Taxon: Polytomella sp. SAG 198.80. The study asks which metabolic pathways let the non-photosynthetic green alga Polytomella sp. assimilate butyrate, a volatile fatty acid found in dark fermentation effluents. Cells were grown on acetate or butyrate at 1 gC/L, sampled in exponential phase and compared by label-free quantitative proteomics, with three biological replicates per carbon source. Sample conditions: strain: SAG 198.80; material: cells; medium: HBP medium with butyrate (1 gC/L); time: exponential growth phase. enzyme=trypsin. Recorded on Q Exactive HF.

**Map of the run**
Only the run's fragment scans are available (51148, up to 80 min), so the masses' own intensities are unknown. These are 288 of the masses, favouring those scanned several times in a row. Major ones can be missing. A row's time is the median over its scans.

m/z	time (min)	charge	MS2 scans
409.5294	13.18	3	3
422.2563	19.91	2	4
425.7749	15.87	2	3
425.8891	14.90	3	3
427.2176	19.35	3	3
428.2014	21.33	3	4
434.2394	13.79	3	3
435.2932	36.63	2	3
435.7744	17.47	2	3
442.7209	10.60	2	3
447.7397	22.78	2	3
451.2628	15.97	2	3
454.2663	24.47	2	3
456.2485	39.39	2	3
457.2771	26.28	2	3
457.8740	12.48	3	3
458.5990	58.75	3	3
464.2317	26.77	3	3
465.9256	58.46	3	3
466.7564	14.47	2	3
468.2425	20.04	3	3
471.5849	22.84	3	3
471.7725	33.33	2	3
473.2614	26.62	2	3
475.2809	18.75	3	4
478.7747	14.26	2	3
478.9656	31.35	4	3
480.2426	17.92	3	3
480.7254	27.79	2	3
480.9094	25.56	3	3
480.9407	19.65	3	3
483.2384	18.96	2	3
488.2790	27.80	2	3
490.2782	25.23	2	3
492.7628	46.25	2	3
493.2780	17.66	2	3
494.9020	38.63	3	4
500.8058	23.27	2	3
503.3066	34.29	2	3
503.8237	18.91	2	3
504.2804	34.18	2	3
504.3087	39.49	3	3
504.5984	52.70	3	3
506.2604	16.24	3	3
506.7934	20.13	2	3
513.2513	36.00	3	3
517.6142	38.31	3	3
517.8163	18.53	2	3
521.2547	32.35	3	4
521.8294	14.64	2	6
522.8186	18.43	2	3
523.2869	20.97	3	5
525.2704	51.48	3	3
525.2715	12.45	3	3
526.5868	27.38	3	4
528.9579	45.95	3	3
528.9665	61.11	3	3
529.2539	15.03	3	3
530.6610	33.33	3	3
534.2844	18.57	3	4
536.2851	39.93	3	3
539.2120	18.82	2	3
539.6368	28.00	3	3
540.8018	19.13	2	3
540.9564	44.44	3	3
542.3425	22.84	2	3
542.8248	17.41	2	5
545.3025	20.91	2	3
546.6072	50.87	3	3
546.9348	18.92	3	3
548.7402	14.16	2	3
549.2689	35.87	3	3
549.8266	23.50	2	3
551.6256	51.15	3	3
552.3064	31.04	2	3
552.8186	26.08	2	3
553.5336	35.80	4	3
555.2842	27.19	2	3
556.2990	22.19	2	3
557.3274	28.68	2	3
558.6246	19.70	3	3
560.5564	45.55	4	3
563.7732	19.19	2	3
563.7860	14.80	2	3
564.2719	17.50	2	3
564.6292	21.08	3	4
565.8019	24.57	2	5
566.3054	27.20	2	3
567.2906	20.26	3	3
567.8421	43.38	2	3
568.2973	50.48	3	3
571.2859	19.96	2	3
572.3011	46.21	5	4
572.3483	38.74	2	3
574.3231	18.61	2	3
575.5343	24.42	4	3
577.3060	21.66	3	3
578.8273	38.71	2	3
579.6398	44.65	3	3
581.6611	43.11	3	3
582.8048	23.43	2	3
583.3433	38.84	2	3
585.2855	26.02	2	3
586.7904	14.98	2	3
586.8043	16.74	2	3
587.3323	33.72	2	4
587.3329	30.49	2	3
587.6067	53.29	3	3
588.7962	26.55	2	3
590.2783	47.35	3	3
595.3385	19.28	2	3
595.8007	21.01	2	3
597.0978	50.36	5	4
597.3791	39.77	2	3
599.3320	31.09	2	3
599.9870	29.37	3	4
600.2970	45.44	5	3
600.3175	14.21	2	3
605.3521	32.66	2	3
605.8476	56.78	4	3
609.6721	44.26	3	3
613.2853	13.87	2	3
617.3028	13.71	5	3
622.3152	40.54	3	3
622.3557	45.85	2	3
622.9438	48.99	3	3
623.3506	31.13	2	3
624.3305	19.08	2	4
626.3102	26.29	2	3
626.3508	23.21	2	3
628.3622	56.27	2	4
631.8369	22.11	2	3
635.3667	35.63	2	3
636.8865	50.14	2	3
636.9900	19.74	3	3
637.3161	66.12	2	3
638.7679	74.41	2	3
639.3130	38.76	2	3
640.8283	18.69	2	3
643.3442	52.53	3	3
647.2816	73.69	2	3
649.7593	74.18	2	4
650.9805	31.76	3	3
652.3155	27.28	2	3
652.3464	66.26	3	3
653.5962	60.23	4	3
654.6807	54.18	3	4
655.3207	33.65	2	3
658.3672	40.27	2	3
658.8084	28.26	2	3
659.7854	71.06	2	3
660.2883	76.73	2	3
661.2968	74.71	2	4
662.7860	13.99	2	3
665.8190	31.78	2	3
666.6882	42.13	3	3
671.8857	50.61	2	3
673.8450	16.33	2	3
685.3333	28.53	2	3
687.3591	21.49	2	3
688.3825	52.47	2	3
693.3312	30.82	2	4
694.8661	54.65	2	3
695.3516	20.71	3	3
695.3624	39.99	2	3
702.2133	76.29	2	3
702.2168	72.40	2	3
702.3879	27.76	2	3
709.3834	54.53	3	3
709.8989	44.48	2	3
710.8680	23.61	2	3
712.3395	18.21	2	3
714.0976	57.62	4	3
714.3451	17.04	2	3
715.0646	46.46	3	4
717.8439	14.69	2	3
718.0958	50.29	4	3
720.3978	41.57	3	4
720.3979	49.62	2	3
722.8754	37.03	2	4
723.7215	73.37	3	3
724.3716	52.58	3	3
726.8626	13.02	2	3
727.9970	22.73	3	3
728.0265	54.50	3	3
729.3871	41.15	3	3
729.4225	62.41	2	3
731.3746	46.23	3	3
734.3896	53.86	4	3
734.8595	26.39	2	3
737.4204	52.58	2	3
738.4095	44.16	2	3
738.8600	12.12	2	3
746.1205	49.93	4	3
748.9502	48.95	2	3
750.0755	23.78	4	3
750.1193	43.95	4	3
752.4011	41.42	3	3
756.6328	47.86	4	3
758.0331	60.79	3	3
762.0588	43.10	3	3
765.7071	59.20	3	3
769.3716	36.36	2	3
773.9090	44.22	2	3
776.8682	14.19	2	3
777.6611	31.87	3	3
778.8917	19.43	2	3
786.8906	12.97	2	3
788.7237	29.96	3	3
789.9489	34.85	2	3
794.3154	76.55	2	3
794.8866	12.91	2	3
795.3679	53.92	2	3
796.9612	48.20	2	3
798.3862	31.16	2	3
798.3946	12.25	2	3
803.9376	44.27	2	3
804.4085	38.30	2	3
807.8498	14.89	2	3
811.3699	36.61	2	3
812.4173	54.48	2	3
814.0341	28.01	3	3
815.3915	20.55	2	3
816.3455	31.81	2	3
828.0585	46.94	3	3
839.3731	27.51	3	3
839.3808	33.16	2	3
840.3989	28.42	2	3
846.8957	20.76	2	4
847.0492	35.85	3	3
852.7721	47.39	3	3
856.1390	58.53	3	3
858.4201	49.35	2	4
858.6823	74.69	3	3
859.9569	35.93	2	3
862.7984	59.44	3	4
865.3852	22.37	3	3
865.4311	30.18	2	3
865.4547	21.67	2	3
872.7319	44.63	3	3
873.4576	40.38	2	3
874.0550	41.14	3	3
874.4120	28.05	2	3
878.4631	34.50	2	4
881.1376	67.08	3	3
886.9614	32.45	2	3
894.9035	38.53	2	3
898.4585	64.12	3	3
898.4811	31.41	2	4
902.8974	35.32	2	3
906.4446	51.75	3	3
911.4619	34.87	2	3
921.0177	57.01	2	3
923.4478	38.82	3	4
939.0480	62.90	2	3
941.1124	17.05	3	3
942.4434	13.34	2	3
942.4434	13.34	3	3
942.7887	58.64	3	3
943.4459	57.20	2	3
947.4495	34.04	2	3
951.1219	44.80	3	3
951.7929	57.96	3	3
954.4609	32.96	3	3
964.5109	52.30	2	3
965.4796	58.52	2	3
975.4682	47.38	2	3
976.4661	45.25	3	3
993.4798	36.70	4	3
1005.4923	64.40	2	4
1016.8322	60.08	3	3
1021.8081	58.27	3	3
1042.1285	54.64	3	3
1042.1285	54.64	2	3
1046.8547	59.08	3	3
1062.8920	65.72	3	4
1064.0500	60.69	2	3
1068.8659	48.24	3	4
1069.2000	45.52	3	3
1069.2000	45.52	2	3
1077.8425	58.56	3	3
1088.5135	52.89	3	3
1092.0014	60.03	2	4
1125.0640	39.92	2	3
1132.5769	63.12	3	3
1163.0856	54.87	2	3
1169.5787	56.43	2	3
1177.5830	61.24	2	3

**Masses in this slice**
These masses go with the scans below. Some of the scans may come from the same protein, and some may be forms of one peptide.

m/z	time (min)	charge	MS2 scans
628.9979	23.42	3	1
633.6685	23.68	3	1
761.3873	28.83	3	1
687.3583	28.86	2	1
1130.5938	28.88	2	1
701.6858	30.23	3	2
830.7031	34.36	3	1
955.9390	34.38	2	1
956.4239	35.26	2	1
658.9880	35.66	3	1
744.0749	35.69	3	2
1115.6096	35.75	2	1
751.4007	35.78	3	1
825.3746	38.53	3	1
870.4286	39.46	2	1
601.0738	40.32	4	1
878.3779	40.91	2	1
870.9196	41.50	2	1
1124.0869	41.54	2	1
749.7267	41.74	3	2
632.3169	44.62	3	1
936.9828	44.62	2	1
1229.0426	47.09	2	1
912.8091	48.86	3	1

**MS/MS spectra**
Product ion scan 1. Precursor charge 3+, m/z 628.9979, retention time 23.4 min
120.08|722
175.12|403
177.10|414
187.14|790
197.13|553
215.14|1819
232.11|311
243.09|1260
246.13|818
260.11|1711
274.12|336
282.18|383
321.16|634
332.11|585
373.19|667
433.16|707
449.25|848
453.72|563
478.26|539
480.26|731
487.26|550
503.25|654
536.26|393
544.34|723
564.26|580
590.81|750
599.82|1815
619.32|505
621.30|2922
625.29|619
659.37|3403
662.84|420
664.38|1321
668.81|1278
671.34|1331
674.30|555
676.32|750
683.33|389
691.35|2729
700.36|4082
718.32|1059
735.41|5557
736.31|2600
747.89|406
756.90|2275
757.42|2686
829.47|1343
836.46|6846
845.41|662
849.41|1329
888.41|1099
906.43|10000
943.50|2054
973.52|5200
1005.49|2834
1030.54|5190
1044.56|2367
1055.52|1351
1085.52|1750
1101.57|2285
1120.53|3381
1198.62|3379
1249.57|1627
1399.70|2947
Suggested sequence: VC[Carbamidomethyl]IIGSGPAGHTAAIYAAR
Assignment confidence: 0.99
Lower-ranked matches: none found
From: Thioredoxin reductase (PPAR00522_LOCUS14287, A0A7S0V3V0, Polytomella parva)
Annotation: 175.12 -> y1, 232.11 -> a2, 246.13 -> internal-C[Carbamidomethyl]I-CO, 260.11 -> b2, 274.12 -> internal-C[Carbamidomethyl]I, 373.19 -> b3, 478.26 -> y9-H2O(2+), 480.26 -> y4, 487.26 -> y9(2+), 590.81 -> y12-H2O(2+), 599.82 -> y12(2+), 619.32 -> y13-H2O(2+), 662.84 -> y14-H2O(2+), 664.38 -> y6, 691.35 -> y15-H2O(2+), 700.36 -> y15(2+), 735.41 -> y7, 747.89 -> y16-H2O(2+), 756.90 -> y16(2+), 836.46 -> y8, 973.52 -> y9, 1030.54 -> y10, 1101.57 -> y11, 1198.62 -> y12, 1399.70 -> y15

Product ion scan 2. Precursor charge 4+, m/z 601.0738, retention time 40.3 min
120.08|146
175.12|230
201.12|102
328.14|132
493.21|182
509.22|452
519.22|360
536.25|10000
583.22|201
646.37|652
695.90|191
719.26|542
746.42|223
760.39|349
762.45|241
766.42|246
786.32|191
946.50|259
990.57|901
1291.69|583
Suggested sequence: FGTQIFSETVTTVDLSKRPFK
Assignment confidence: 0.60
Lower-ranked matches: something else, probability 0.40
From: Thioredoxin reductase (PPAR00522_LOCUS14287, A0A7S0V3V0, Polytomella parva), if the peptide is right
Annotation: 120.08 -> Imm-F, 646.37 -> y11(2+), 695.90 -> y12(2+), 746.42 -> y13(2+), 990.57 -> y8

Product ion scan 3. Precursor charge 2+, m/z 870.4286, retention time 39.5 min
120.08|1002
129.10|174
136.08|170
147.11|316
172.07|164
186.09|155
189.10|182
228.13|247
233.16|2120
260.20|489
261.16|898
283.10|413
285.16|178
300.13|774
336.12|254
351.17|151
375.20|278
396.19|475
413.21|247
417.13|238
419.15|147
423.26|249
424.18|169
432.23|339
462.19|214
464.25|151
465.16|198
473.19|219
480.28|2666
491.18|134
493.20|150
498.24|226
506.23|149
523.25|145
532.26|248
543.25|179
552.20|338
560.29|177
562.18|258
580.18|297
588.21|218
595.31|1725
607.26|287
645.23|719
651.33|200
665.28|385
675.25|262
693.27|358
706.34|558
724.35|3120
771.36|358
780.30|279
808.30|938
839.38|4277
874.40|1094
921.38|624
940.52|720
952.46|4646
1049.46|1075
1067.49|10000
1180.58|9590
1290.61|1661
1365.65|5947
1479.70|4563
Suggested sequence: FLNGQLDLDEDGYIK
Assignment confidence: 0.99
Lower-ranked matches: none found
From: Thioredoxin reductase (PPAR00522_LOCUS14287, A0A7S0V3V0, Polytomella parva)
Annotation: 120.08 -> Imm-F, 129.10 -> y1-H2O, 136.08 -> Imm-Y, 147.11 -> y1, 172.07 -> internal-NG, 186.09 -> internal-GQ, 228.13 -> internal-LN, 233.16 -> a2, 260.20 -> y2, 261.16 -> b2, 285.16 -> internal-LNG, 300.13 -> internal-NGQ, 336.12 -> internal-DGY, 375.20 -> b3, 413.21 -> internal-LNGQ, 417.13 -> internal-DEDG, 423.26 -> y3, 432.23 -> b4, 465.16 -> internal-EDGY, 473.19 -> internal-DLDE, 480.28 -> y4, 543.25 -> b5-NH3, 560.29 -> b5, 595.31 -> y5, 706.34 -> y6-H2O, 724.35 -> y6, 771.36 -> b7-NH3, 839.38 -> y7, 952.46 -> y8, 1049.46 -> y9-H2O, 1067.49 -> y9, 1180.58 -> y10, 1290.61 -> y11-H2O, 1365.65 -> y12, 1479.70 -> y13

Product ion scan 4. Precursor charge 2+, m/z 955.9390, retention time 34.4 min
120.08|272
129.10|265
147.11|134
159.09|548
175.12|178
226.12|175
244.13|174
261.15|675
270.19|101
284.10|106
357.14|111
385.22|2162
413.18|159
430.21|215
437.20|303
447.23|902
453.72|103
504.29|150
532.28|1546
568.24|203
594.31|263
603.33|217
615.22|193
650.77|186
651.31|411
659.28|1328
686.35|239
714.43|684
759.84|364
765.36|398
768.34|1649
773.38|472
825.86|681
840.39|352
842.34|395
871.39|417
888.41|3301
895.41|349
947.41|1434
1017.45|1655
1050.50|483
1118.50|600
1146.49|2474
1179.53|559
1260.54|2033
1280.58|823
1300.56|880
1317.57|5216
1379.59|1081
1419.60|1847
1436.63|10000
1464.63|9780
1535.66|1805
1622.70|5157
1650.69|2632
Suggested sequence: RLDFPGSDEENGFWNK
Assignment confidence: 0.99
Lower-ranked matches: none found
From: Thioredoxin reductase (PPAR00522_LOCUS14287, A0A7S0V3V0, Polytomella parva)
Annotation: 120.08 -> Imm-F, 129.10 -> y1-H2O, 147.11 -> y1, 159.09 -> Imm-W, 244.13 -> y2-NH3, 261.15 -> y2, 270.19 -> b2, 357.14 -> internal-PGSD, 385.22 -> b3, 430.21 -> y3-NH3, 447.23 -> y3, 504.29 -> a4, 532.28 -> b4, 594.31 -> y4, 615.22 -> internal-PGSDEE, 650.77 -> b12-NH3(2+), 651.31 -> y5, 659.28 -> b12(2+), 686.35 -> b6, 765.36 -> y6, 773.38 -> b7, 825.86 -> b14(2+), 871.39 -> b8-NH3, 888.41 -> b8, 947.41 -> precursor-NH3(2+), 1017.45 -> b9, 1118.50 -> a10, 1146.49 -> b10, 1260.54 -> b11, 1300.56 -> b12-NH3, 1317.57 -> b12, 1379.59 -> y12, 1436.63 -> a13, 1464.63 -> b13, 1622.70 -> a14, 1650.69 -> b14

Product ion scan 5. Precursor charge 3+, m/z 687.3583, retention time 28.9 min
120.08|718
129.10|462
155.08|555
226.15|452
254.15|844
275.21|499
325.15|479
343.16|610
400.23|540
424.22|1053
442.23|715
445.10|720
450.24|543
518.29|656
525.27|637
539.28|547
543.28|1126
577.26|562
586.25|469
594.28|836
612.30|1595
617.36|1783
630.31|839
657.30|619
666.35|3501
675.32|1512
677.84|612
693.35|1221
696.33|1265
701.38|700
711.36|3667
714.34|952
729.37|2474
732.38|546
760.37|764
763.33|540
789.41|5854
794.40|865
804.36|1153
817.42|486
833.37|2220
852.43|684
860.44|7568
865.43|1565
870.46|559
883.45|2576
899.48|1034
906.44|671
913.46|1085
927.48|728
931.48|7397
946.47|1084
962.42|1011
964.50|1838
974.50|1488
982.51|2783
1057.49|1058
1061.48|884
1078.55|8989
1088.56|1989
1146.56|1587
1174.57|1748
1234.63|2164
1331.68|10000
Suggested sequence: PGSTVTSVPGVFAAGDVQDKK
Assignment confidence: 0.99
Lower-ranked matches: none found
From: Thioredoxin reductase (PPAR00522_LOCUS14287, A0A7S0V3V0, Polytomella parva)
Annotation: 120.08 -> Imm-F, 129.10 -> y1-H2O, 155.08 -> b2, 254.15 -> internal-VPG, 275.21 -> y2, 325.15 -> b4-H2O, 343.16 -> b4, 424.22 -> b5-H2O, 442.23 -> b5, 518.29 -> y4, 525.27 -> b6-H2O, 543.28 -> b6, 612.30 -> b7-H2O, 617.36 -> y5, 630.31 -> b7, 666.35 -> y13(2+), 701.38 -> a8, 711.36 -> b8-H2O, 729.37 -> b8, 789.41 -> y7, 860.44 -> y8, 865.43 -> b10-H2O, 883.45 -> b10, 913.46 -> y9-H2O, 931.48 -> y9, 964.50 -> b11-H2O, 982.51 -> b11, 1078.55 -> y10, 1234.63 -> y12, 1331.68 -> y13

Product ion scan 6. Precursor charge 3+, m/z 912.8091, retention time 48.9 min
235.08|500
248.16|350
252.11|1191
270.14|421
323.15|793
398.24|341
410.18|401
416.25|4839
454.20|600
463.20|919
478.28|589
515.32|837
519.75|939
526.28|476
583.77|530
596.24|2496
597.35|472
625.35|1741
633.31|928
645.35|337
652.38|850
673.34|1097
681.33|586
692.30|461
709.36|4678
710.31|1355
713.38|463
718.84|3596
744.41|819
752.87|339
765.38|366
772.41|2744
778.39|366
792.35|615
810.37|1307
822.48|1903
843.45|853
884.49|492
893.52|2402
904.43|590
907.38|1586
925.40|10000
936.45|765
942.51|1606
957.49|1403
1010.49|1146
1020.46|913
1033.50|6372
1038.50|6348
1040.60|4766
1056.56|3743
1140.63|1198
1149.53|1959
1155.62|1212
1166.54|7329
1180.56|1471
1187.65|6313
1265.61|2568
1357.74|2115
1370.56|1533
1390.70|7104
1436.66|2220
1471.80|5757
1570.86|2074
Suggested sequence: NHASGEITDLQVNGLFFAIGHVPATK
Assignment confidence: 0.98
Lower-ranked matches: none found
From: Thioredoxin reductase (PPAR00522_LOCUS14287, A0A7S0V3V0, Polytomella parva)
Annotation: 235.08 -> b2-NH3, 248.16 -> y2, 252.11 -> b2, 270.14 -> internal-PAT, 323.15 -> b3, 398.24 -> y4-H2O, 410.18 -> b4, 416.25 -> y4, 454.20 -> b9-H2O(2+), 463.20 -> b9(2+), 515.32 -> y5, 519.75 -> b10(2+), 583.77 -> b11(2+), 596.24 -> b6, 633.31 -> b12(2+), 652.38 -> y6, 681.33 -> b13-H2O(2+), 692.30 -> b7-NH3, 718.84 -> b14(2+), 792.35 -> b8-H2O, 810.37 -> b8, 822.48 -> y8, 893.52 -> y9, 925.40 -> b9, 1020.46 -> b10-H2O, 1166.54 -> b11, 1187.65 -> y11, 1265.61 -> b12, 1436.66 -> b14, 1471.80 -> y14, 1570.86 -> y15

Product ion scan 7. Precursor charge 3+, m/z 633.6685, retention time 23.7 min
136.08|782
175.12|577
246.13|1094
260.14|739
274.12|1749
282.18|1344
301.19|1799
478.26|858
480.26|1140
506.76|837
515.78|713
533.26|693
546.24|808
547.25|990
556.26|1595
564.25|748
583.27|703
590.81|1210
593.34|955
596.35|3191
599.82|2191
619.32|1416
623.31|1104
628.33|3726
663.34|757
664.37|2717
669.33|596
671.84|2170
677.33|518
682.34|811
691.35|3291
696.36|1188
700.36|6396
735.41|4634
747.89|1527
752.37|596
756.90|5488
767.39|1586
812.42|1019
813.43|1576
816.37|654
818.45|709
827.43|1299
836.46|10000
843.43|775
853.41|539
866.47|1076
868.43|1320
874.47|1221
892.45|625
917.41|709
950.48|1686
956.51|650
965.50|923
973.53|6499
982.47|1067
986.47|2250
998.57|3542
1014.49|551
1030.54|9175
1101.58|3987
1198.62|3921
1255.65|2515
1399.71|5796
Relative to scan 1, this peptide measures about 14.01 Da heavier. Recurring here: that scan's y9, y10, y11, y12, y12(2+), y15, y15(2+) and y16(2+). Moved by the same mass: scan 1's b2 to 274.12.
Suggested sequence: VC[Propionamide]IIGSGPAGHTAAIYAAR
Assignment confidence: 0.75
Lower-ranked matches: something else, probability 0.25
From: Thioredoxin reductase (PPAR00522_LOCUS14287, A0A7S0V3V0, Polytomella parva), if the peptide is right
Annotation: 136.08 -> Imm-Y, 175.12 -> y1, 246.13 -> a2, 274.12 -> b2, 478.26 -> y9-H2O(2+), 480.26 -> y4, 515.78 -> y10(2+), 590.81 -> y12-H2O(2+), 593.34 -> y5, 599.82 -> y12(2+), 628.33 -> y13(2+), 663.34 -> y14-NH3(2+), 664.37 -> y6, 671.84 -> y14(2+), 691.35 -> y15-H2O(2+), 700.36 -> y15(2+), 735.41 -> y7, 747.89 -> y16-H2O(2+), 756.90 -> y16(2+), 813.43 -> y17(2+), 818.45 -> y8-H2O, 827.43 -> b17(2+), 836.46 -> y8, 973.53 -> y9, 1030.54 -> y10, 1101.58 -> y11, 1198.62 -> y12, 1255.65 -> y13, 1399.71 -> y15

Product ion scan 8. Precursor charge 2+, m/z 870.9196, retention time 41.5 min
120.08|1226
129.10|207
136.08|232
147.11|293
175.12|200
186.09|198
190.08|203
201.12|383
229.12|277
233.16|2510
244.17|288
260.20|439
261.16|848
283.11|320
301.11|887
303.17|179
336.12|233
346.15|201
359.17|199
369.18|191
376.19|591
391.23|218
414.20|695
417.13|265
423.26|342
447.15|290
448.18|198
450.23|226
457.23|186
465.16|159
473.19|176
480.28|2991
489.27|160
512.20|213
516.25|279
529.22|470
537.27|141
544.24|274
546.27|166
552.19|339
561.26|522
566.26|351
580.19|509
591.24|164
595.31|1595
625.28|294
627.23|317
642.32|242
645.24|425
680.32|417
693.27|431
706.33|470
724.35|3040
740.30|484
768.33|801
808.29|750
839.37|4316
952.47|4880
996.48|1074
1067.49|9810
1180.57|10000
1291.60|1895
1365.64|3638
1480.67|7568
Compared with scan 3, this peptide measures about 0.98 Da heavier. Shared peaks include that scan's y4, y5, y6, y7, y8, y9, y10 and y12. Shifted by that mass: scan 3's b3 to 376.19, b5 to 561.26, y13 to 1480.67.
Suggested sequence: FLN[Deamidated]GQLDLDEDGYIK
Assignment confidence: 0.99
Lower-ranked matches: none found
From: Thioredoxin reductase (PPAR00522_LOCUS14287, A0A7S0V3V0, Polytomella parva)
Annotation: 120.08 -> Imm-F, 129.10 -> y1-H2O, 136.08 -> Imm-Y, 147.11 -> y1, 186.09 -> internal-GQ, 201.12 -> internal-LN[Deamidated]-CO, 229.12 -> internal-LN[Deamidated], 233.16 -> a2, 260.20 -> y2, 261.16 -> b2, 301.11 -> internal-N[Deamidated]GQ, 336.12 -> internal-DGY, 376.19 -> b3, 414.20 -> internal-LN[Deamidated]GQ, 417.13 -> internal-DEDG, 423.26 -> y3, 457.23 -> internal-LDLD, 465.16 -> internal-EDGY, 473.19 -> internal-DLDE, 480.28 -> y4, 544.24 -> b5-NH3, 561.26 -> b5, 595.31 -> y5, 706.33 -> y6-H2O, 724.35 -> y6, 839.37 -> y7, 952.47 -> y8, 1067.49 -> y9, 1180.57 -> y10, 1291.60 -> y11-NH3, 1365.64 -> y12, 1480.67 -> y13

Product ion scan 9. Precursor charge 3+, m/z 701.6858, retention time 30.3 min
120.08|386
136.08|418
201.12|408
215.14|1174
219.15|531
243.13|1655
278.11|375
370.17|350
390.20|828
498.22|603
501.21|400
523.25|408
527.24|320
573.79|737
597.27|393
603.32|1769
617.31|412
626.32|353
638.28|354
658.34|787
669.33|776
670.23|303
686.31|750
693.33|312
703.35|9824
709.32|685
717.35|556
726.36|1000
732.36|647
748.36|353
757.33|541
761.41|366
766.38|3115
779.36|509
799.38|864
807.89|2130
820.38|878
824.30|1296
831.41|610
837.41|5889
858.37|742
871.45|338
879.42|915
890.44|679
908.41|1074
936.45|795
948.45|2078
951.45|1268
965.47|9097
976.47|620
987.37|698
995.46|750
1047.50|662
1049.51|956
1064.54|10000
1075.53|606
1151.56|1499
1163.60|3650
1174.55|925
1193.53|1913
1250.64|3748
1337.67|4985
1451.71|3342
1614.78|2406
Suggested sequence: IEFVYNSSVVQAYGNERK
Assignment confidence: 0.99
Lower-ranked matches: none found
From: Thioredoxin reductase (PPAR00522_LOCUS14287, A0A7S0V3V0, Polytomella parva)
Annotation: 120.08 -> Imm-F, 136.08 -> Imm-Y, 215.14 -> a2, 243.13 -> b2, 278.11 -> internal-YN, 390.20 -> b3, 573.79 -> y10-NH3(2+), 603.32 -> y5, 617.31 -> y11-NH3(2+), 669.33 -> y12(2+), 717.35 -> y13-H2O(2+), 726.36 -> y13(2+), 748.36 -> b6-H2O, 766.38 -> b6, 799.38 -> y14-NH3(2+), 807.89 -> y14(2+), 837.41 -> y7, 948.45 -> y8-NH3, 965.47 -> y8, 1047.50 -> y9-NH3, 1064.54 -> y9, 1163.60 -> y10, 1250.64 -> y11, 1337.67 -> b12, 1451.71 -> y13, 1614.78 -> y14

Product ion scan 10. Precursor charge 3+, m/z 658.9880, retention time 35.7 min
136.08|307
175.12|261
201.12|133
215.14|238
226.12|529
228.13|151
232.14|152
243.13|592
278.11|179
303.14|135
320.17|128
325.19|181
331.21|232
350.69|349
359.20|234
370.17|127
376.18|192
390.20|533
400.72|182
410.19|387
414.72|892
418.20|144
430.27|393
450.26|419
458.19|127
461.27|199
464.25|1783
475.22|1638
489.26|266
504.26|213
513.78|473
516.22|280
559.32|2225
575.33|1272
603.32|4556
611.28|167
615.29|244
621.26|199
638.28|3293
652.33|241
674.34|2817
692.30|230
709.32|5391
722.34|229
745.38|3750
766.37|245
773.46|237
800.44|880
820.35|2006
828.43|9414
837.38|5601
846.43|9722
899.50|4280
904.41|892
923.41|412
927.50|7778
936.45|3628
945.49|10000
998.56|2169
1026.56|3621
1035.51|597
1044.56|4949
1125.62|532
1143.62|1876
Compared with scan 9, the neutral mass is about 128.09 Da lighter. Recurring here: that scan's b2, b3 and b6. Moved by the same mass: that scan's y5 to 475.22 (y4 here), y7 to 709.32 (y6 here), y8 to 837.38 (y7 here), y9 to 936.45 (y8 here), y10 to 1035.51 (y9 here).
Suggested sequence: IEFVYNSSVVQAYGNER
Assignment confidence: 0.99
Lower-ranked matches: none found
From: Thioredoxin reductase (PPAR00522_LOCUS14287, A0A7S0V3V0, Polytomella parva)
Annotation: 136.08 -> Imm-Y, 175.12 -> y1, 215.14 -> a2, 243.13 -> b2, 376.18 -> internal-EFV, 390.20 -> b3, 410.19 -> y7-H2O(2+), 418.20 -> y3, 458.19 -> y4-NH3, 461.27 -> a4, 475.22 -> y4, 489.26 -> b4, 621.26 -> y5-NH3, 638.28 -> y5, 652.33 -> b5, 692.30 -> y6-NH3, 709.32 -> y6, 766.37 -> b6, 820.35 -> y7-NH3, 837.38 -> y7, 923.41 -> b8-NH3, 936.45 -> y8, 1035.51 -> y9

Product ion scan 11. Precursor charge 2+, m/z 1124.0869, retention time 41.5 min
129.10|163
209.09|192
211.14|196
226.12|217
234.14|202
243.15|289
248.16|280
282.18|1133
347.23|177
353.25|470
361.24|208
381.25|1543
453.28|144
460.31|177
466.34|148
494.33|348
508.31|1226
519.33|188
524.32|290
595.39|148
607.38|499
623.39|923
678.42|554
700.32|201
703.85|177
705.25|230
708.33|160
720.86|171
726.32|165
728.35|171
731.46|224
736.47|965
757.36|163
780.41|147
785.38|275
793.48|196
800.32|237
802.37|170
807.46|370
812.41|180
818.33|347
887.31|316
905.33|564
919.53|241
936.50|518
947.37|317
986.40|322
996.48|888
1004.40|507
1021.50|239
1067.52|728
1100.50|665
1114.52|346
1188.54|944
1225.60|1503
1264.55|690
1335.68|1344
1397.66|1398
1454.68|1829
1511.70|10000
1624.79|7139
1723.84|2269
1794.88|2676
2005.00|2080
Suggested sequence: NKPIAVIGGGDSAMEEAVFLTK
Assignment confidence: 0.99
Lower-ranked matches: none found
From: Thioredoxin reductase (PPAR00522_LOCUS14287, A0A7S0V3V0, Polytomella parva)
Annotation: 129.10 -> y1-H2O, 211.14 -> internal-PI, 226.12 -> b2-NH3, 243.15 -> b2, 248.16 -> y2, 282.18 -> internal-PIA, 361.24 -> y3, 381.25 -> internal-PIAV, 453.28 -> b4, 494.33 -> internal-PIAVI, 508.31 -> y4, 524.32 -> b5, 595.39 -> a6, 607.38 -> y5, 623.39 -> b6, 678.42 -> y6, 720.86 -> b15(2+), 736.47 -> b7, 785.38 -> b16(2+), 793.48 -> b8, 807.46 -> y7, 936.50 -> y8, 1225.60 -> y11, 1397.66 -> y13, 1454.68 -> y14, 1511.70 -> y15, 1624.79 -> y16, 1723.84 -> y17, 1794.88 -> y18, 2005.00 -> y20

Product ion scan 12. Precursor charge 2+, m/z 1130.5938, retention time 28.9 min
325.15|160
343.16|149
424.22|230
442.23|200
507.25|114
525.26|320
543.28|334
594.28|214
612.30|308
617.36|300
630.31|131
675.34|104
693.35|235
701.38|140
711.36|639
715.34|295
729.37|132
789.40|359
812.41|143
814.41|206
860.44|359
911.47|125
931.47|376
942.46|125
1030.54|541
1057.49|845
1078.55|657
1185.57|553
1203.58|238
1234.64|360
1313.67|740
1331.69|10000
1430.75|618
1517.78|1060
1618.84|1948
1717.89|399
Relative to scan 5, the neutral mass is about 200.12 Da heavier. The peaks in common include scan 5's y5, y7, y8, y9, y10, y12 and y13. Shifted by that mass: scan 5's b4 to 543.28 (b6 here).
Suggested sequence: TVPGSTVTSVPGVFAAGDVQDKK
Assignment confidence: 0.99
Lower-ranked matches: none found
From: Thioredoxin reductase (PPAR00522_LOCUS14287, A0A7S0V3V0, Polytomella parva)
Annotation: 343.16 -> internal-DVQ, 424.22 -> b5-H2O, 442.23 -> b5, 525.26 -> b6-H2O, 543.28 -> b6, 617.36 -> y5, 789.40 -> y7, 812.41 -> b9-H2O, 860.44 -> y8, 911.47 -> b10-H2O, 931.47 -> y9, 1030.54 -> y21(2+), 1078.55 -> y10, 1234.64 -> y12, 1313.67 -> y13-H2O, 1331.69 -> y13, 1430.75 -> y14, 1517.78 -> y15, 1618.84 -> y16, 1717.89 -> y17

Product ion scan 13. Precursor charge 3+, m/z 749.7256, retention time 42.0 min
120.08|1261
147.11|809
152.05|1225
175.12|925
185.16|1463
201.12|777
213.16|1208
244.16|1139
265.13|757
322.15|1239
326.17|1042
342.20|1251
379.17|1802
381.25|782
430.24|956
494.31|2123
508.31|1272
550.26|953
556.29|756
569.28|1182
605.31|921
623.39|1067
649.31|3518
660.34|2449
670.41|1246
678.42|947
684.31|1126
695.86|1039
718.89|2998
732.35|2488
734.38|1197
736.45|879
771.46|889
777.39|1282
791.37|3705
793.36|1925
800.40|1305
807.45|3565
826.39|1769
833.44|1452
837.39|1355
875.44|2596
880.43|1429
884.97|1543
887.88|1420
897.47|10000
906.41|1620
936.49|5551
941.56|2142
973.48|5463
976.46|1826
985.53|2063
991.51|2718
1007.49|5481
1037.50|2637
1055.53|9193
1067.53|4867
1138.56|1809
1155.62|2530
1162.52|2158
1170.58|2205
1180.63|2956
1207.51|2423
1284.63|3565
The same neutral mass as scan 11, in a different charge state and at about the same time. Recurring here: scan 11's b6, y4, y6, y7 and y8.
Suggested sequence: NKPIAVIGGGDSAMEEAVFLTK
Assignment confidence: 0.90
Lower-ranked matches: none found
From: Thioredoxin reductase (PPAR00522_LOCUS14287, A0A7S0V3V0, Polytomella parva)
Annotation: 120.08 -> Imm-F, 147.11 -> y1, 508.31 -> y4, 623.39 -> b6, 678.42 -> y6, 807.45 -> y7, 936.49 -> y8, 991.51 -> b20-H2O(2+), 1067.53 -> y9, 1138.56 -> y10, 1180.63 -> b13

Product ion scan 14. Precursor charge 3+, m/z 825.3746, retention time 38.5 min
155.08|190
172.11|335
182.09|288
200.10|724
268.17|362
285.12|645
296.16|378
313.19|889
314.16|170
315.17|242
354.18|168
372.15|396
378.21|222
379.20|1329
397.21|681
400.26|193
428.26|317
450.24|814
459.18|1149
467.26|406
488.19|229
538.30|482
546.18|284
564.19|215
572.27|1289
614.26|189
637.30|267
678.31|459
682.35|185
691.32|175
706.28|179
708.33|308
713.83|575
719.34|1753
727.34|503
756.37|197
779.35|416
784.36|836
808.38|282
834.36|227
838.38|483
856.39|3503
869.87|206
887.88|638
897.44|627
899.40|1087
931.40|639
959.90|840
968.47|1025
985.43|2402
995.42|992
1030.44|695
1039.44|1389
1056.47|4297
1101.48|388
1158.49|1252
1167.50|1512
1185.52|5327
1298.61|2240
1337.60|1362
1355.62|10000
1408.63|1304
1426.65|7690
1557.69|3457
Suggested sequence: QAITAAGSGC[Carbamidomethyl]MAGLEAEHFISSHE
Assignment confidence: 0.99
Lower-ranked matches: none found
From: Thioredoxin reductase (PPAR00522_LOCUS14287, A0A7S0V3V0, Polytomella parva)
Annotation: 172.11 -> a2, 182.09 -> b2-H2O, 200.10 -> b2, 285.12 -> y2, 296.16 -> b3-NH3, 313.19 -> b3, 372.15 -> y3, 397.21 -> b4-NH3, 459.18 -> y4, 467.26 -> b5-H2O, 538.30 -> b6-H2O, 572.27 -> y5, 678.31 -> y12(2+), 682.35 -> b8-H2O, 713.83 -> y13(2+), 719.34 -> y6, 779.35 -> y14(2+), 838.38 -> y7-H2O, 856.39 -> y7, 869.87 -> b18-NH3(2+), 887.88 -> y16(2+), 899.40 -> b10-H2O, 931.40 -> y17(2+), 959.90 -> y18(2+), 985.43 -> y8, 995.42 -> y19(2+), 1030.44 -> b11-H2O, 1056.47 -> y9, 1101.48 -> b12-H2O, 1158.49 -> b13-H2O, 1167.50 -> y10-H2O, 1185.52 -> y10, 1298.61 -> y11, 1337.60 -> y12-H2O, 1355.62 -> y12, 1408.63 -> y13-H2O, 1426.65 -> y13, 1557.69 -> y14

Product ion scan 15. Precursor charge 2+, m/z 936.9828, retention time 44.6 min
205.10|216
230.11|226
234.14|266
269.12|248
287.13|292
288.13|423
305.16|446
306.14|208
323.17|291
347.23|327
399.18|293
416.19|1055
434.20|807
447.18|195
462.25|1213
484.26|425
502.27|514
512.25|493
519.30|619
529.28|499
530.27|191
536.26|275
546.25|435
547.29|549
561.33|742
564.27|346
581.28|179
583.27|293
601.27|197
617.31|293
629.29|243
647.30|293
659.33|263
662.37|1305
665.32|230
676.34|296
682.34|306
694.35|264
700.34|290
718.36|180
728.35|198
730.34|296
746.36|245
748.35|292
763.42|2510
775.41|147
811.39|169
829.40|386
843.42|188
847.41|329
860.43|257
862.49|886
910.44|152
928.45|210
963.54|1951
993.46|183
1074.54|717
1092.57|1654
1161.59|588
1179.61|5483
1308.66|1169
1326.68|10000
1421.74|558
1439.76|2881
Suggested sequence: FGTQIFSETVTTVDLSK
Assignment confidence: 0.99
Lower-ranked matches: none found
From: Thioredoxin reductase (PPAR00522_LOCUS14287, A0A7S0V3V0, Polytomella parva)
Annotation: 205.10 -> b2, 230.11 -> internal-TQ, 234.14 -> y2, 269.12 -> internal-GTQ-H2O, 287.13 -> internal-GTQ, 288.13 -> b3-H2O, 347.23 -> y3, 416.19 -> b4-H2O, 434.20 -> b4, 462.25 -> y4, 519.30 -> a5, 529.28 -> b5-H2O, 547.29 -> b5, 561.33 -> y5, 662.37 -> y6, 676.34 -> b6-H2O, 694.35 -> b6, 763.42 -> y7, 775.41 -> y14-H2O(2+), 862.49 -> y8, 963.54 -> y9, 1092.57 -> y10, 1161.59 -> y11-H2O, 1179.61 -> y11, 1308.66 -> y12-H2O, 1326.68 -> y12, 1421.74 -> y13-H2O, 1439.76 -> y13

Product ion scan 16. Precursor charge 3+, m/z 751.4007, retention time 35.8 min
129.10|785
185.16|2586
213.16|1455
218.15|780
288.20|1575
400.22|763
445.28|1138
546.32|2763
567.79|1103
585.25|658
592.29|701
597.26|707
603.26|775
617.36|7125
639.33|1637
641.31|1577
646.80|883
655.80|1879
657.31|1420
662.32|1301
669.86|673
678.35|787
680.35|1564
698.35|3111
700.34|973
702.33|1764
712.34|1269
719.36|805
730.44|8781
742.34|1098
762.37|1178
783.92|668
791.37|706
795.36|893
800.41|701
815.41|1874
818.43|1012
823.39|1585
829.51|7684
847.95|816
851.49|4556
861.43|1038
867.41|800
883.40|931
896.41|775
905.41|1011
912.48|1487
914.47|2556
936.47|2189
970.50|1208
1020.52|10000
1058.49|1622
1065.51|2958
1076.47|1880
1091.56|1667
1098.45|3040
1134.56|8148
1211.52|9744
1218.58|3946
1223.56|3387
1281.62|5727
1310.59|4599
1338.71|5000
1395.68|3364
Suggested sequence: VLTDEKEVTADSIVIATGAVAK plus a sodium ion in place of a proton (+21.982 Da), site not determined
Assignment confidence: 0.90
Lower-ranked matches: none found
From: Thioredoxin reductase (PPAR00522_LOCUS14287, A0A7S0V3V0, Polytomella parva)
Annotation: 129.10 -> y1-H2O, 185.16 -> a2, 213.16 -> b2, 218.15 -> y2, 445.28 -> y5, 546.32 -> y6, 617.36 -> y7, 646.80 -> b12-H2O(2+), 655.80 -> b12(2+), 669.86 -> y14(2+), 712.34 -> b13(2+), 730.44 -> y8, 783.92 -> y16(2+), 815.41 -> b7, 818.43 -> b15(2+), 829.51 -> y9, 847.95 -> y17(2+), 912.48 -> y18(2+), 914.47 -> b8, 1020.52 -> y20(2+), 1223.56 -> b11, 1310.59 -> b12, 1338.71 -> y14

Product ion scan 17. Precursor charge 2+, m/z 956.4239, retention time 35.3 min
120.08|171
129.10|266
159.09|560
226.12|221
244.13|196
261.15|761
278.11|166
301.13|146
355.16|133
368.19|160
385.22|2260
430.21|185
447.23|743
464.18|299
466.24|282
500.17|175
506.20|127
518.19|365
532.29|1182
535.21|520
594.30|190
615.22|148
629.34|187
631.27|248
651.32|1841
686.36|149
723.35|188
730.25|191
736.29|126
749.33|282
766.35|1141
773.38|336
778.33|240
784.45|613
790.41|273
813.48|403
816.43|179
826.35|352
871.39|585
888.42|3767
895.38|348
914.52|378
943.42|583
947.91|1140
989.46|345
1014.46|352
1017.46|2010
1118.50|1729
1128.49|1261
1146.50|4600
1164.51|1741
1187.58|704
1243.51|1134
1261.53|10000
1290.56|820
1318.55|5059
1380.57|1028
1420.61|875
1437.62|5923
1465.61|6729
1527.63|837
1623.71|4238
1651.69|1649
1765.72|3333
Compared with scan 4, the neutral mass is about 0.97 Da heavier. Recurring here: scan 4's b7, b8, b9, b10, y2, y3, y4 and y5. Moved by the same mass, divided by the ion's charge: scan 4's b11 to 1261.53, b12 to 1318.55, b13 to 1465.61, b14 to 1651.69, b14(2+) to 826.35.
Suggested sequence: RLDFPGSDEEN[Deamidated]GFWNK
Assignment confidence: 0.99
Lower-ranked matches: none found
From: Thioredoxin reductase (PPAR00522_LOCUS14287, A0A7S0V3V0, Polytomella parva)
Annotation: 120.08 -> Imm-F, 129.10 -> y1-H2O, 159.09 -> Imm-W, 244.13 -> y2-NH3, 261.15 -> y2, 301.13 -> internal-WN, 368.19 -> b3-NH3, 385.22 -> b3, 430.21 -> y3-NH3, 447.23 -> y3, 506.20 -> internal-N[Deamidated]GFW, 532.29 -> b4, 594.30 -> y4, 615.22 -> internal-PGSDEE, 629.34 -> b5, 631.27 -> b11(2+), 651.32 -> y5, 686.36 -> b6, 749.33 -> y6-NH3, 766.35 -> y6, 773.38 -> b7, 826.35 -> b14(2+), 871.39 -> b8-NH3, 888.42 -> b8, 895.38 -> y7, 947.91 -> precursor-NH3(2+), 989.46 -> a9, 1017.46 -> b9, 1118.50 -> a10, 1128.49 -> b10-H2O, 1146.50 -> b10, 1243.51 -> b11-H2O, 1261.53 -> b11, 1290.56 -> a12, 1318.55 -> b12, 1380.57 -> y12, 1437.62 -> a13, 1465.61 -> b13, 1527.63 -> y13, 1623.71 -> a14, 1651.69 -> b14, 1765.72 -> b15

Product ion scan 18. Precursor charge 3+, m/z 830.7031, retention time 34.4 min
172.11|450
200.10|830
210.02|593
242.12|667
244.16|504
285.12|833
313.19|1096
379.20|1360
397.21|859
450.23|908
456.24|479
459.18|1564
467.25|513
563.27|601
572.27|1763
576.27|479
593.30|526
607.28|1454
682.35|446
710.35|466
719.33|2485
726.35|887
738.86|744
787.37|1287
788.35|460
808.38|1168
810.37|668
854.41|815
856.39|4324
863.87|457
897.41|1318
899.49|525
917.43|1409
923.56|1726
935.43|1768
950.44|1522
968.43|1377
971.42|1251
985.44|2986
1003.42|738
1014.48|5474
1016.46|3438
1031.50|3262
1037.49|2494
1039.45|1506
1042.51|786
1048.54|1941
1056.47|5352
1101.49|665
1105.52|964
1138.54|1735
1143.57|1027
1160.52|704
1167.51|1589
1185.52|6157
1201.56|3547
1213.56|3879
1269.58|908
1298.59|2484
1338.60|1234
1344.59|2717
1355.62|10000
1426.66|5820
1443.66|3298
Relative to scan 14, the neutral mass is about 15.99 Da heavier. Shared peaks include that scan's y6, y7, y8, y9, y10, y11, y12 and y13. Moved by the same mass, divided by the ion's charge: scan 14's y19(2+) to 1003.42.
Suggested sequence: QAITAAGSGC[Carbamidomethyl]M[Oxidation]AGLEAEHFISSHE
Assignment confidence: 0.99
Lower-ranked matches: none found
From: Thioredoxin reductase (PPAR00522_LOCUS14287, A0A7S0V3V0, Polytomella parva)
Annotation: 172.11 -> a2, 200.10 -> b2, 285.12 -> y2, 313.19 -> b3, 397.21 -> b4-NH3, 459.18 -> y4, 467.25 -> b5-H2O, 572.27 -> y5, 682.35 -> b8-H2O, 719.33 -> y6, 856.39 -> y7, 971.42 -> y19-CH4SO(2+), 985.44 -> y8, 1003.42 -> y19(2+), 1016.46 -> b20(2+), 1056.47 -> y9, 1167.51 -> y10-H2O, 1185.52 -> y10, 1298.59 -> y11, 1355.62 -> y12, 1426.66 -> y13

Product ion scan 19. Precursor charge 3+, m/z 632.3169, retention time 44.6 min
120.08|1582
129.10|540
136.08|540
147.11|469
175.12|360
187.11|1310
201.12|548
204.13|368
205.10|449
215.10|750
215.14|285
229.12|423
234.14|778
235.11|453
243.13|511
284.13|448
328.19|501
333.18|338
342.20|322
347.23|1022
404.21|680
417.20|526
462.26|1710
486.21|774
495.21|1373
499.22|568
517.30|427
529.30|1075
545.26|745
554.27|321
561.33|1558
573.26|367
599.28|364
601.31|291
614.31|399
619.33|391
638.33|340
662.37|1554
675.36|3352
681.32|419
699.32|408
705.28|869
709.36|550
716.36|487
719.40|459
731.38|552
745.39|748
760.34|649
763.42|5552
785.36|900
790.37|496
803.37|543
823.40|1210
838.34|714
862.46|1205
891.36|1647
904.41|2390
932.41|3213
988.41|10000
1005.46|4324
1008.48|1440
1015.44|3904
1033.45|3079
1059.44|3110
Compared with scan 15, this peptide measures about 21.98 Da heavier. The peaks in common include that scan's b2, y2, y3, y4, y5, y6 and y7.
Suggested sequence: FGTQIFSETVTTVDLSK, carrying a sodium ion in place of a proton (+21.982 Da) at an undetermined site
Assignment confidence: 0.90
Lower-ranked matches: none found
From: Thioredoxin reductase (PPAR00522_LOCUS14287, A0A7S0V3V0, Polytomella parva)
Annotation: 120.08 -> Imm-F, 129.10 -> y1-H2O, 147.11 -> y1, 205.10 -> b2, 234.14 -> y2, 328.19 -> internal-VDL, 347.23 -> y3, 417.20 -> internal-TTVD, 462.26 -> y4, 561.33 -> y5, 601.31 -> y11(2+), 662.37 -> y6, 731.38 -> y13(2+), 763.42 -> y7, 904.41 -> a8, 932.41 -> b8, 1005.46 -> a9, 1015.44 -> b9-H2O, 1033.45 -> b9

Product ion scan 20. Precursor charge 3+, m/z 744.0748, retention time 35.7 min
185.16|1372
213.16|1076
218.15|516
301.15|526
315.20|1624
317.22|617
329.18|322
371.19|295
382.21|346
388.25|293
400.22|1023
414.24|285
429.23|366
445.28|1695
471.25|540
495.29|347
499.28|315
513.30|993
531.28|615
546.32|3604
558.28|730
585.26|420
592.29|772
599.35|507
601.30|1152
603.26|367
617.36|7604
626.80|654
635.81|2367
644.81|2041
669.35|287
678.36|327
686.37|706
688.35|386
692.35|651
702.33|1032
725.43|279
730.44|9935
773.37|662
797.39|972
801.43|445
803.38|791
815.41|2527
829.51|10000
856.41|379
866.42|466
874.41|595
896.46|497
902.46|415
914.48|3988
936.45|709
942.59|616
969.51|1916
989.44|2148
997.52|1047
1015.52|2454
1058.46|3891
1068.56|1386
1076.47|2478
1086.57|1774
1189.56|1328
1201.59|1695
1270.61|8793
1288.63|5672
Compared with scan 16, this peptide measures about 21.98 Da lighter. Recurring here: scan 16's b7, b8, y2, y5, y6, y7, y8 and y9. Moved by the same mass, divided by the ion's charge: scan 16's b11 to 1201.59, b12 to 1288.63, b12(2+) to 644.81.
Suggested sequence: VLTDEKEVTADSIVIATGAVAK
Assignment confidence: 0.99
Lower-ranked matches: none found
From: Thioredoxin reductase (PPAR00522_LOCUS14287, A0A7S0V3V0, Polytomella parva)
Annotation: 185.16 -> a2, 213.16 -> b2, 218.15 -> y2, 301.15 -> internal-ATGA, 317.22 -> y3, 329.18 -> internal-TGAV, 388.25 -> y4, 429.23 -> b4, 445.28 -> y5, 546.32 -> y6, 558.28 -> b5, 592.29 -> b11-H2O(2+), 599.35 -> y7-H2O, 601.30 -> b11(2+), 617.36 -> y7, 635.81 -> b12-H2O(2+), 644.81 -> b12(2+), 669.35 -> b6-NH3, 686.37 -> b6, 692.35 -> b13-H2O(2+), 730.44 -> y8, 797.39 -> b7-H2O, 815.41 -> b7, 829.51 -> y9, 914.48 -> b8, 942.59 -> y10, 997.52 -> b9-H2O, 1015.52 -> b9, 1068.56 -> b10-H2O, 1086.57 -> b10, 1201.59 -> b11, 1270.61 -> b12-H2O, 1288.63 -> b12

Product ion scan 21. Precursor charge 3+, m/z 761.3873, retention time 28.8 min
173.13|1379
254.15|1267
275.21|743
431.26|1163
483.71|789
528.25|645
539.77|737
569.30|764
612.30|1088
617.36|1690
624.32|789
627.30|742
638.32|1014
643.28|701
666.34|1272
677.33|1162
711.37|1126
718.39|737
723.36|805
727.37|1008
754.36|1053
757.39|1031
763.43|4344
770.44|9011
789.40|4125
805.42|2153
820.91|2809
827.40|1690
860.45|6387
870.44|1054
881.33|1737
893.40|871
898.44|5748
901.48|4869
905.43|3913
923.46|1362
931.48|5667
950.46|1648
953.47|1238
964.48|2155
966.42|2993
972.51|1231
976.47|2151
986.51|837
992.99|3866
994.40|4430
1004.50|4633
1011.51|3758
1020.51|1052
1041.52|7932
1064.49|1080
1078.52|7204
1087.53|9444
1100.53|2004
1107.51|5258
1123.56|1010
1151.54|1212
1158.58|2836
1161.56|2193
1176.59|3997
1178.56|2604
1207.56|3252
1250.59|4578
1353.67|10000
Compared with scan 12, this peptide measures about 21.97 Da heavier. The peaks in common include scan 12's y5. Moved by the same mass, divided by the ion's charge: scan 12's y10 to 1100.53, y13 to 1353.67, y21(2+) to 1041.52.
Suggested sequence: TVPGSTVTSVPGVFAAGDVQDKK with a sodium ion in place of a proton (+21.982 Da) (unlocalised)
Assignment confidence: 0.90
Lower-ranked matches: none found
From: Thioredoxin reductase (PPAR00522_LOCUS14287, A0A7S0V3V0, Polytomella parva)
Annotation: 173.13 -> a2, 254.15 -> internal-VPG, 275.21 -> y2, 617.36 -> y5, 624.32 -> b7-H2O, 677.33 -> y13(2+), 754.36 -> y6, 820.91 -> y16(2+), 870.44 -> y17(2+), 953.47 -> y9, 964.48 -> y19(2+), 992.99 -> y20(2+), 1041.52 -> y21(2+), 1100.53 -> y10, 1353.67 -> y13

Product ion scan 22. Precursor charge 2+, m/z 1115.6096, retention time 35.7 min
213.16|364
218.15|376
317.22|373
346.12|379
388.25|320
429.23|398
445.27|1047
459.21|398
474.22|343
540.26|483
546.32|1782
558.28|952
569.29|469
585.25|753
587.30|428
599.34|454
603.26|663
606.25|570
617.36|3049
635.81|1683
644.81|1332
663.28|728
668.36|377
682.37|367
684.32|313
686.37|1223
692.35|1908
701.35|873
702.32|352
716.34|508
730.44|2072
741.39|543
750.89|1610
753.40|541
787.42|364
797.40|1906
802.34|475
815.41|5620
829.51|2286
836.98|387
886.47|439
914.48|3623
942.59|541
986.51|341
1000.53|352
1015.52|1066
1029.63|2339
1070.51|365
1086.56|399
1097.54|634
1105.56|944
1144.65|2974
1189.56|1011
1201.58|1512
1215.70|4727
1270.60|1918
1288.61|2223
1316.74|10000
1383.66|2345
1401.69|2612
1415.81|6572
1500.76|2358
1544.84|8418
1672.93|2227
Same neutral mass as scan 20, at another charge and at about the same time. Shared peaks include that scan's y3, y4, y5, y6, y7, y8, y9 and y10.
Suggested sequence: VLTDEKEVTADSIVIATGAVAK
Assignment confidence: 0.99
Lower-ranked matches: none found
From: Thioredoxin reductase (PPAR00522_LOCUS14287, A0A7S0V3V0, Polytomella parva)
Annotation: 213.16 -> b2, 218.15 -> y2, 317.22 -> y3, 346.12 -> internal-TDE, 388.25 -> y4, 429.23 -> b4, 445.27 -> y5, 459.21 -> internal-LTDE, 474.22 -> internal-TDEK, 540.26 -> b5-H2O, 546.32 -> y6, 558.28 -> b5, 599.34 -> y13-H2O(2+), 617.36 -> y7, 635.81 -> b12-H2O(2+), 644.81 -> b12(2+), 668.36 -> b6-H2O, 686.37 -> b6, 692.35 -> b13-H2O(2+), 701.35 -> b13(2+), 730.44 -> y8, 750.89 -> b14(2+), 787.42 -> a7, 797.40 -> b7-H2O, 815.41 -> b7, 829.51 -> y9, 836.98 -> y17(2+), 914.48 -> b8, 942.59 -> y10, 1000.53 -> y20-H2O(2+), 1015.52 -> b9, 1029.63 -> y11, 1086.56 -> b10, 1144.65 -> y12, 1201.58 -> b11, 1215.70 -> y13, 1270.60 -> b12-H2O, 1288.61 -> b12, 1316.74 -> y14, 1401.69 -> b13, 1415.81 -> y15, 1500.76 -> b14, 1544.84 -> y16, 1672.93 -> y17

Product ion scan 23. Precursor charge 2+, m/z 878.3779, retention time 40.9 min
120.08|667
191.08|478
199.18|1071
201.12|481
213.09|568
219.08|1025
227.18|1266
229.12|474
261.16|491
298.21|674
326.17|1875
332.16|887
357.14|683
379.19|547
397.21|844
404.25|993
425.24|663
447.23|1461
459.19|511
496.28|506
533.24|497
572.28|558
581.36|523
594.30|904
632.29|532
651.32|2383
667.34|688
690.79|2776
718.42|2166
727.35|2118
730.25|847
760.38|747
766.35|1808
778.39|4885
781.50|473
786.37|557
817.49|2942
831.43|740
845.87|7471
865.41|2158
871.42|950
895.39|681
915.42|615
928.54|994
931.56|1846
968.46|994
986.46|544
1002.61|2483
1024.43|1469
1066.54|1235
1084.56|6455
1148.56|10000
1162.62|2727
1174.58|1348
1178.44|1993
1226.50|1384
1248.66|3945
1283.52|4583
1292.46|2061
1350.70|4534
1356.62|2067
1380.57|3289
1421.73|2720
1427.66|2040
Against scan 17, the neutral mass is about 156.09 Da lighter. The peaks in common include scan 17's y2, y3, y4, y5, y6, y7 and y12.
Suggested sequence: LDFPGSDEEN[Deamidated]GFWNK
Assignment confidence: 0.99
Lower-ranked matches: none found
From: Thioredoxin reductase (PPAR00522_LOCUS14287, A0A7S0V3V0, Polytomella parva)
Annotation: 120.08 -> Imm-F, 201.12 -> a2, 229.12 -> b2, 261.16 -> y2, 357.14 -> internal-PGSD, 447.23 -> y3, 594.30 -> y4, 651.32 -> y5, 690.79 -> y12(2+), 766.35 -> y6, 895.39 -> y7, 1024.43 -> y8, 1226.50 -> y10, 1283.52 -> y11, 1380.57 -> y12

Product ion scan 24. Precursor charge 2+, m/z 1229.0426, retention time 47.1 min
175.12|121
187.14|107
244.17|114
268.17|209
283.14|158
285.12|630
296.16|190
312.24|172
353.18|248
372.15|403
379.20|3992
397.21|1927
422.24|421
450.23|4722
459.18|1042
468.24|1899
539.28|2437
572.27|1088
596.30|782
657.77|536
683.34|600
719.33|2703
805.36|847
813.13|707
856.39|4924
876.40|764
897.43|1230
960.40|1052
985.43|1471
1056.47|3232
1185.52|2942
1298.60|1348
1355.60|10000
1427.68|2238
Against scan 14, the neutral mass is about 17.03 Da lighter. Recurring here: that scan's y5, y6, y7, y8, y9, y10, y11 and y12. Shifted by that mass: scan 14's b3 to 296.16.
Suggested sequence: [Gln->pyro-Glu]-QAITAAGSGC[Carbamidomethyl]MAGLEAEHFISSHE
Assignment confidence: 0.99
Lower-ranked matches: none found
From: Thioredoxin reductase (PPAR00522_LOCUS14287, A0A7S0V3V0, Polytomella parva)
Annotation: 268.17 -> a3, 285.12 -> y2, 296.16 -> b3, 372.15 -> y3, 379.20 -> b4-H2O, 397.21 -> b4, 450.23 -> b5-H2O, 459.18 -> y4, 468.24 -> b5, 539.28 -> b6, 572.27 -> y5, 596.30 -> b7, 683.34 -> b8, 719.33 -> y6, 856.39 -> y7, 985.43 -> y8, 1056.47 -> y9, 1185.52 -> y10, 1298.60 -> y11, 1355.60 -> y12

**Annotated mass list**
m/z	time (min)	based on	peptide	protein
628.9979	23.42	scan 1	VC[Carbamidomethyl]IIGSGPAGHTAAIYAAR	Thioredoxin reductase (A0A7S0V3V0)
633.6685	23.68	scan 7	VC[Propionamide]IIGSGPAGHTAAIYAAR (uncertain)	Thioredoxin reductase (A0A7S0V3V0), if the peptide is right
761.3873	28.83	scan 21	TVPGSTVTSVPGVFAAGDVQDKK with a sodium ion in place of a proton (+21.982 Da) (unlocalised)	Thioredoxin reductase (A0A7S0V3V0)
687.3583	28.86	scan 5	PGSTVTSVPGVFAAGDVQDKK	Thioredoxin reductase (A0A7S0V3V0)
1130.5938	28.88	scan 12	TVPGSTVTSVPGVFAAGDVQDKK	Thioredoxin reductase (A0A7S0V3V0)
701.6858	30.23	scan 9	IEFVYNSSVVQAYGNERK	Thioredoxin reductase (A0A7S0V3V0)
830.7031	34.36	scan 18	QAITAAGSGC[Carbamidomethyl]M[Oxidation]AGLEAEHFISSHE	Thioredoxin reductase (A0A7S0V3V0)
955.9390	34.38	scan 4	RLDFPGSDEENGFWNK	Thioredoxin reductase (A0A7S0V3V0)
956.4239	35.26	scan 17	RLDFPGSDEEN[Deamidated]GFWNK	Thioredoxin reductase (A0A7S0V3V0)
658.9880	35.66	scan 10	IEFVYNSSVVQAYGNER	Thioredoxin reductase (A0A7S0V3V0)
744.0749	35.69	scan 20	VLTDEKEVTADSIVIATGAVAK	Thioredoxin reductase (A0A7S0V3V0)
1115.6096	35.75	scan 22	VLTDEKEVTADSIVIATGAVAK	Thioredoxin reductase (A0A7S0V3V0)
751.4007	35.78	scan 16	VLTDEKEVTADSIVIATGAVAK plus a sodium ion in place of a proton (+21.982 Da), site not determined	Thioredoxin reductase (A0A7S0V3V0)
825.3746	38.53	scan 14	QAITAAGSGC[Carbamidomethyl]MAGLEAEHFISSHE	Thioredoxin reductase (A0A7S0V3V0)
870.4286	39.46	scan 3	FLNGQLDLDEDGYIK	Thioredoxin reductase (A0A7S0V3V0)
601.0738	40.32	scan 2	FGTQIFSETVTTVDLSKRPFK (uncertain)	Thioredoxin reductase (A0A7S0V3V0), if the peptide is right
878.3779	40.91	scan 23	LDFPGSDEEN[Deamidated]GFWNK	Thioredoxin reductase (A0A7S0V3V0)
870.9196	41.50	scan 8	FLN[Deamidated]GQLDLDEDGYIK	Thioredoxin reductase (A0A7S0V3V0)
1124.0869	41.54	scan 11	NKPIAVIGGGDSAMEEAVFLTK	Thioredoxin reductase (A0A7S0V3V0)
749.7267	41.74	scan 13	NKPIAVIGGGDSAMEEAVFLTK	Thioredoxin reductase (A0A7S0V3V0)
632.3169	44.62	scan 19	FGTQIFSETVTTVDLSK plus a sodium ion in place of a proton (+21.982 Da), site not determined	Thioredoxin reductase (A0A7S0V3V0)
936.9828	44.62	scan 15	FGTQIFSETVTTVDLSK	Thioredoxin reductase (A0A7S0V3V0)
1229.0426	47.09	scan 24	[Gln->pyro-Glu]-QAITAAGSGC[Carbamidomethyl]MAGLEAEHFISSHE	Thioredoxin reductase (A0A7S0V3V0)
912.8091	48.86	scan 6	NHASGEITDLQVNGLFFAIGHVPATK	Thioredoxin reductase (A0A7S0V3V0)

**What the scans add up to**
- Scans 1, 3, 4, 5, 6, 8, 9, 10, 11, 12, 13, 14, 15, 16, 17, 18, 19, 20, 21, 22, 23 and 24: 13 peptides of Thioredoxin reductase (PPAR00522_LOCUS14287, A0A7S0V3V0, Polytomella parva). These scans cover residues 9-27, 81-97, 102-139, 156-177, 207-224, 233-296 and 299-322 of its 322 residues. Scans 2 and 7 may belong here too.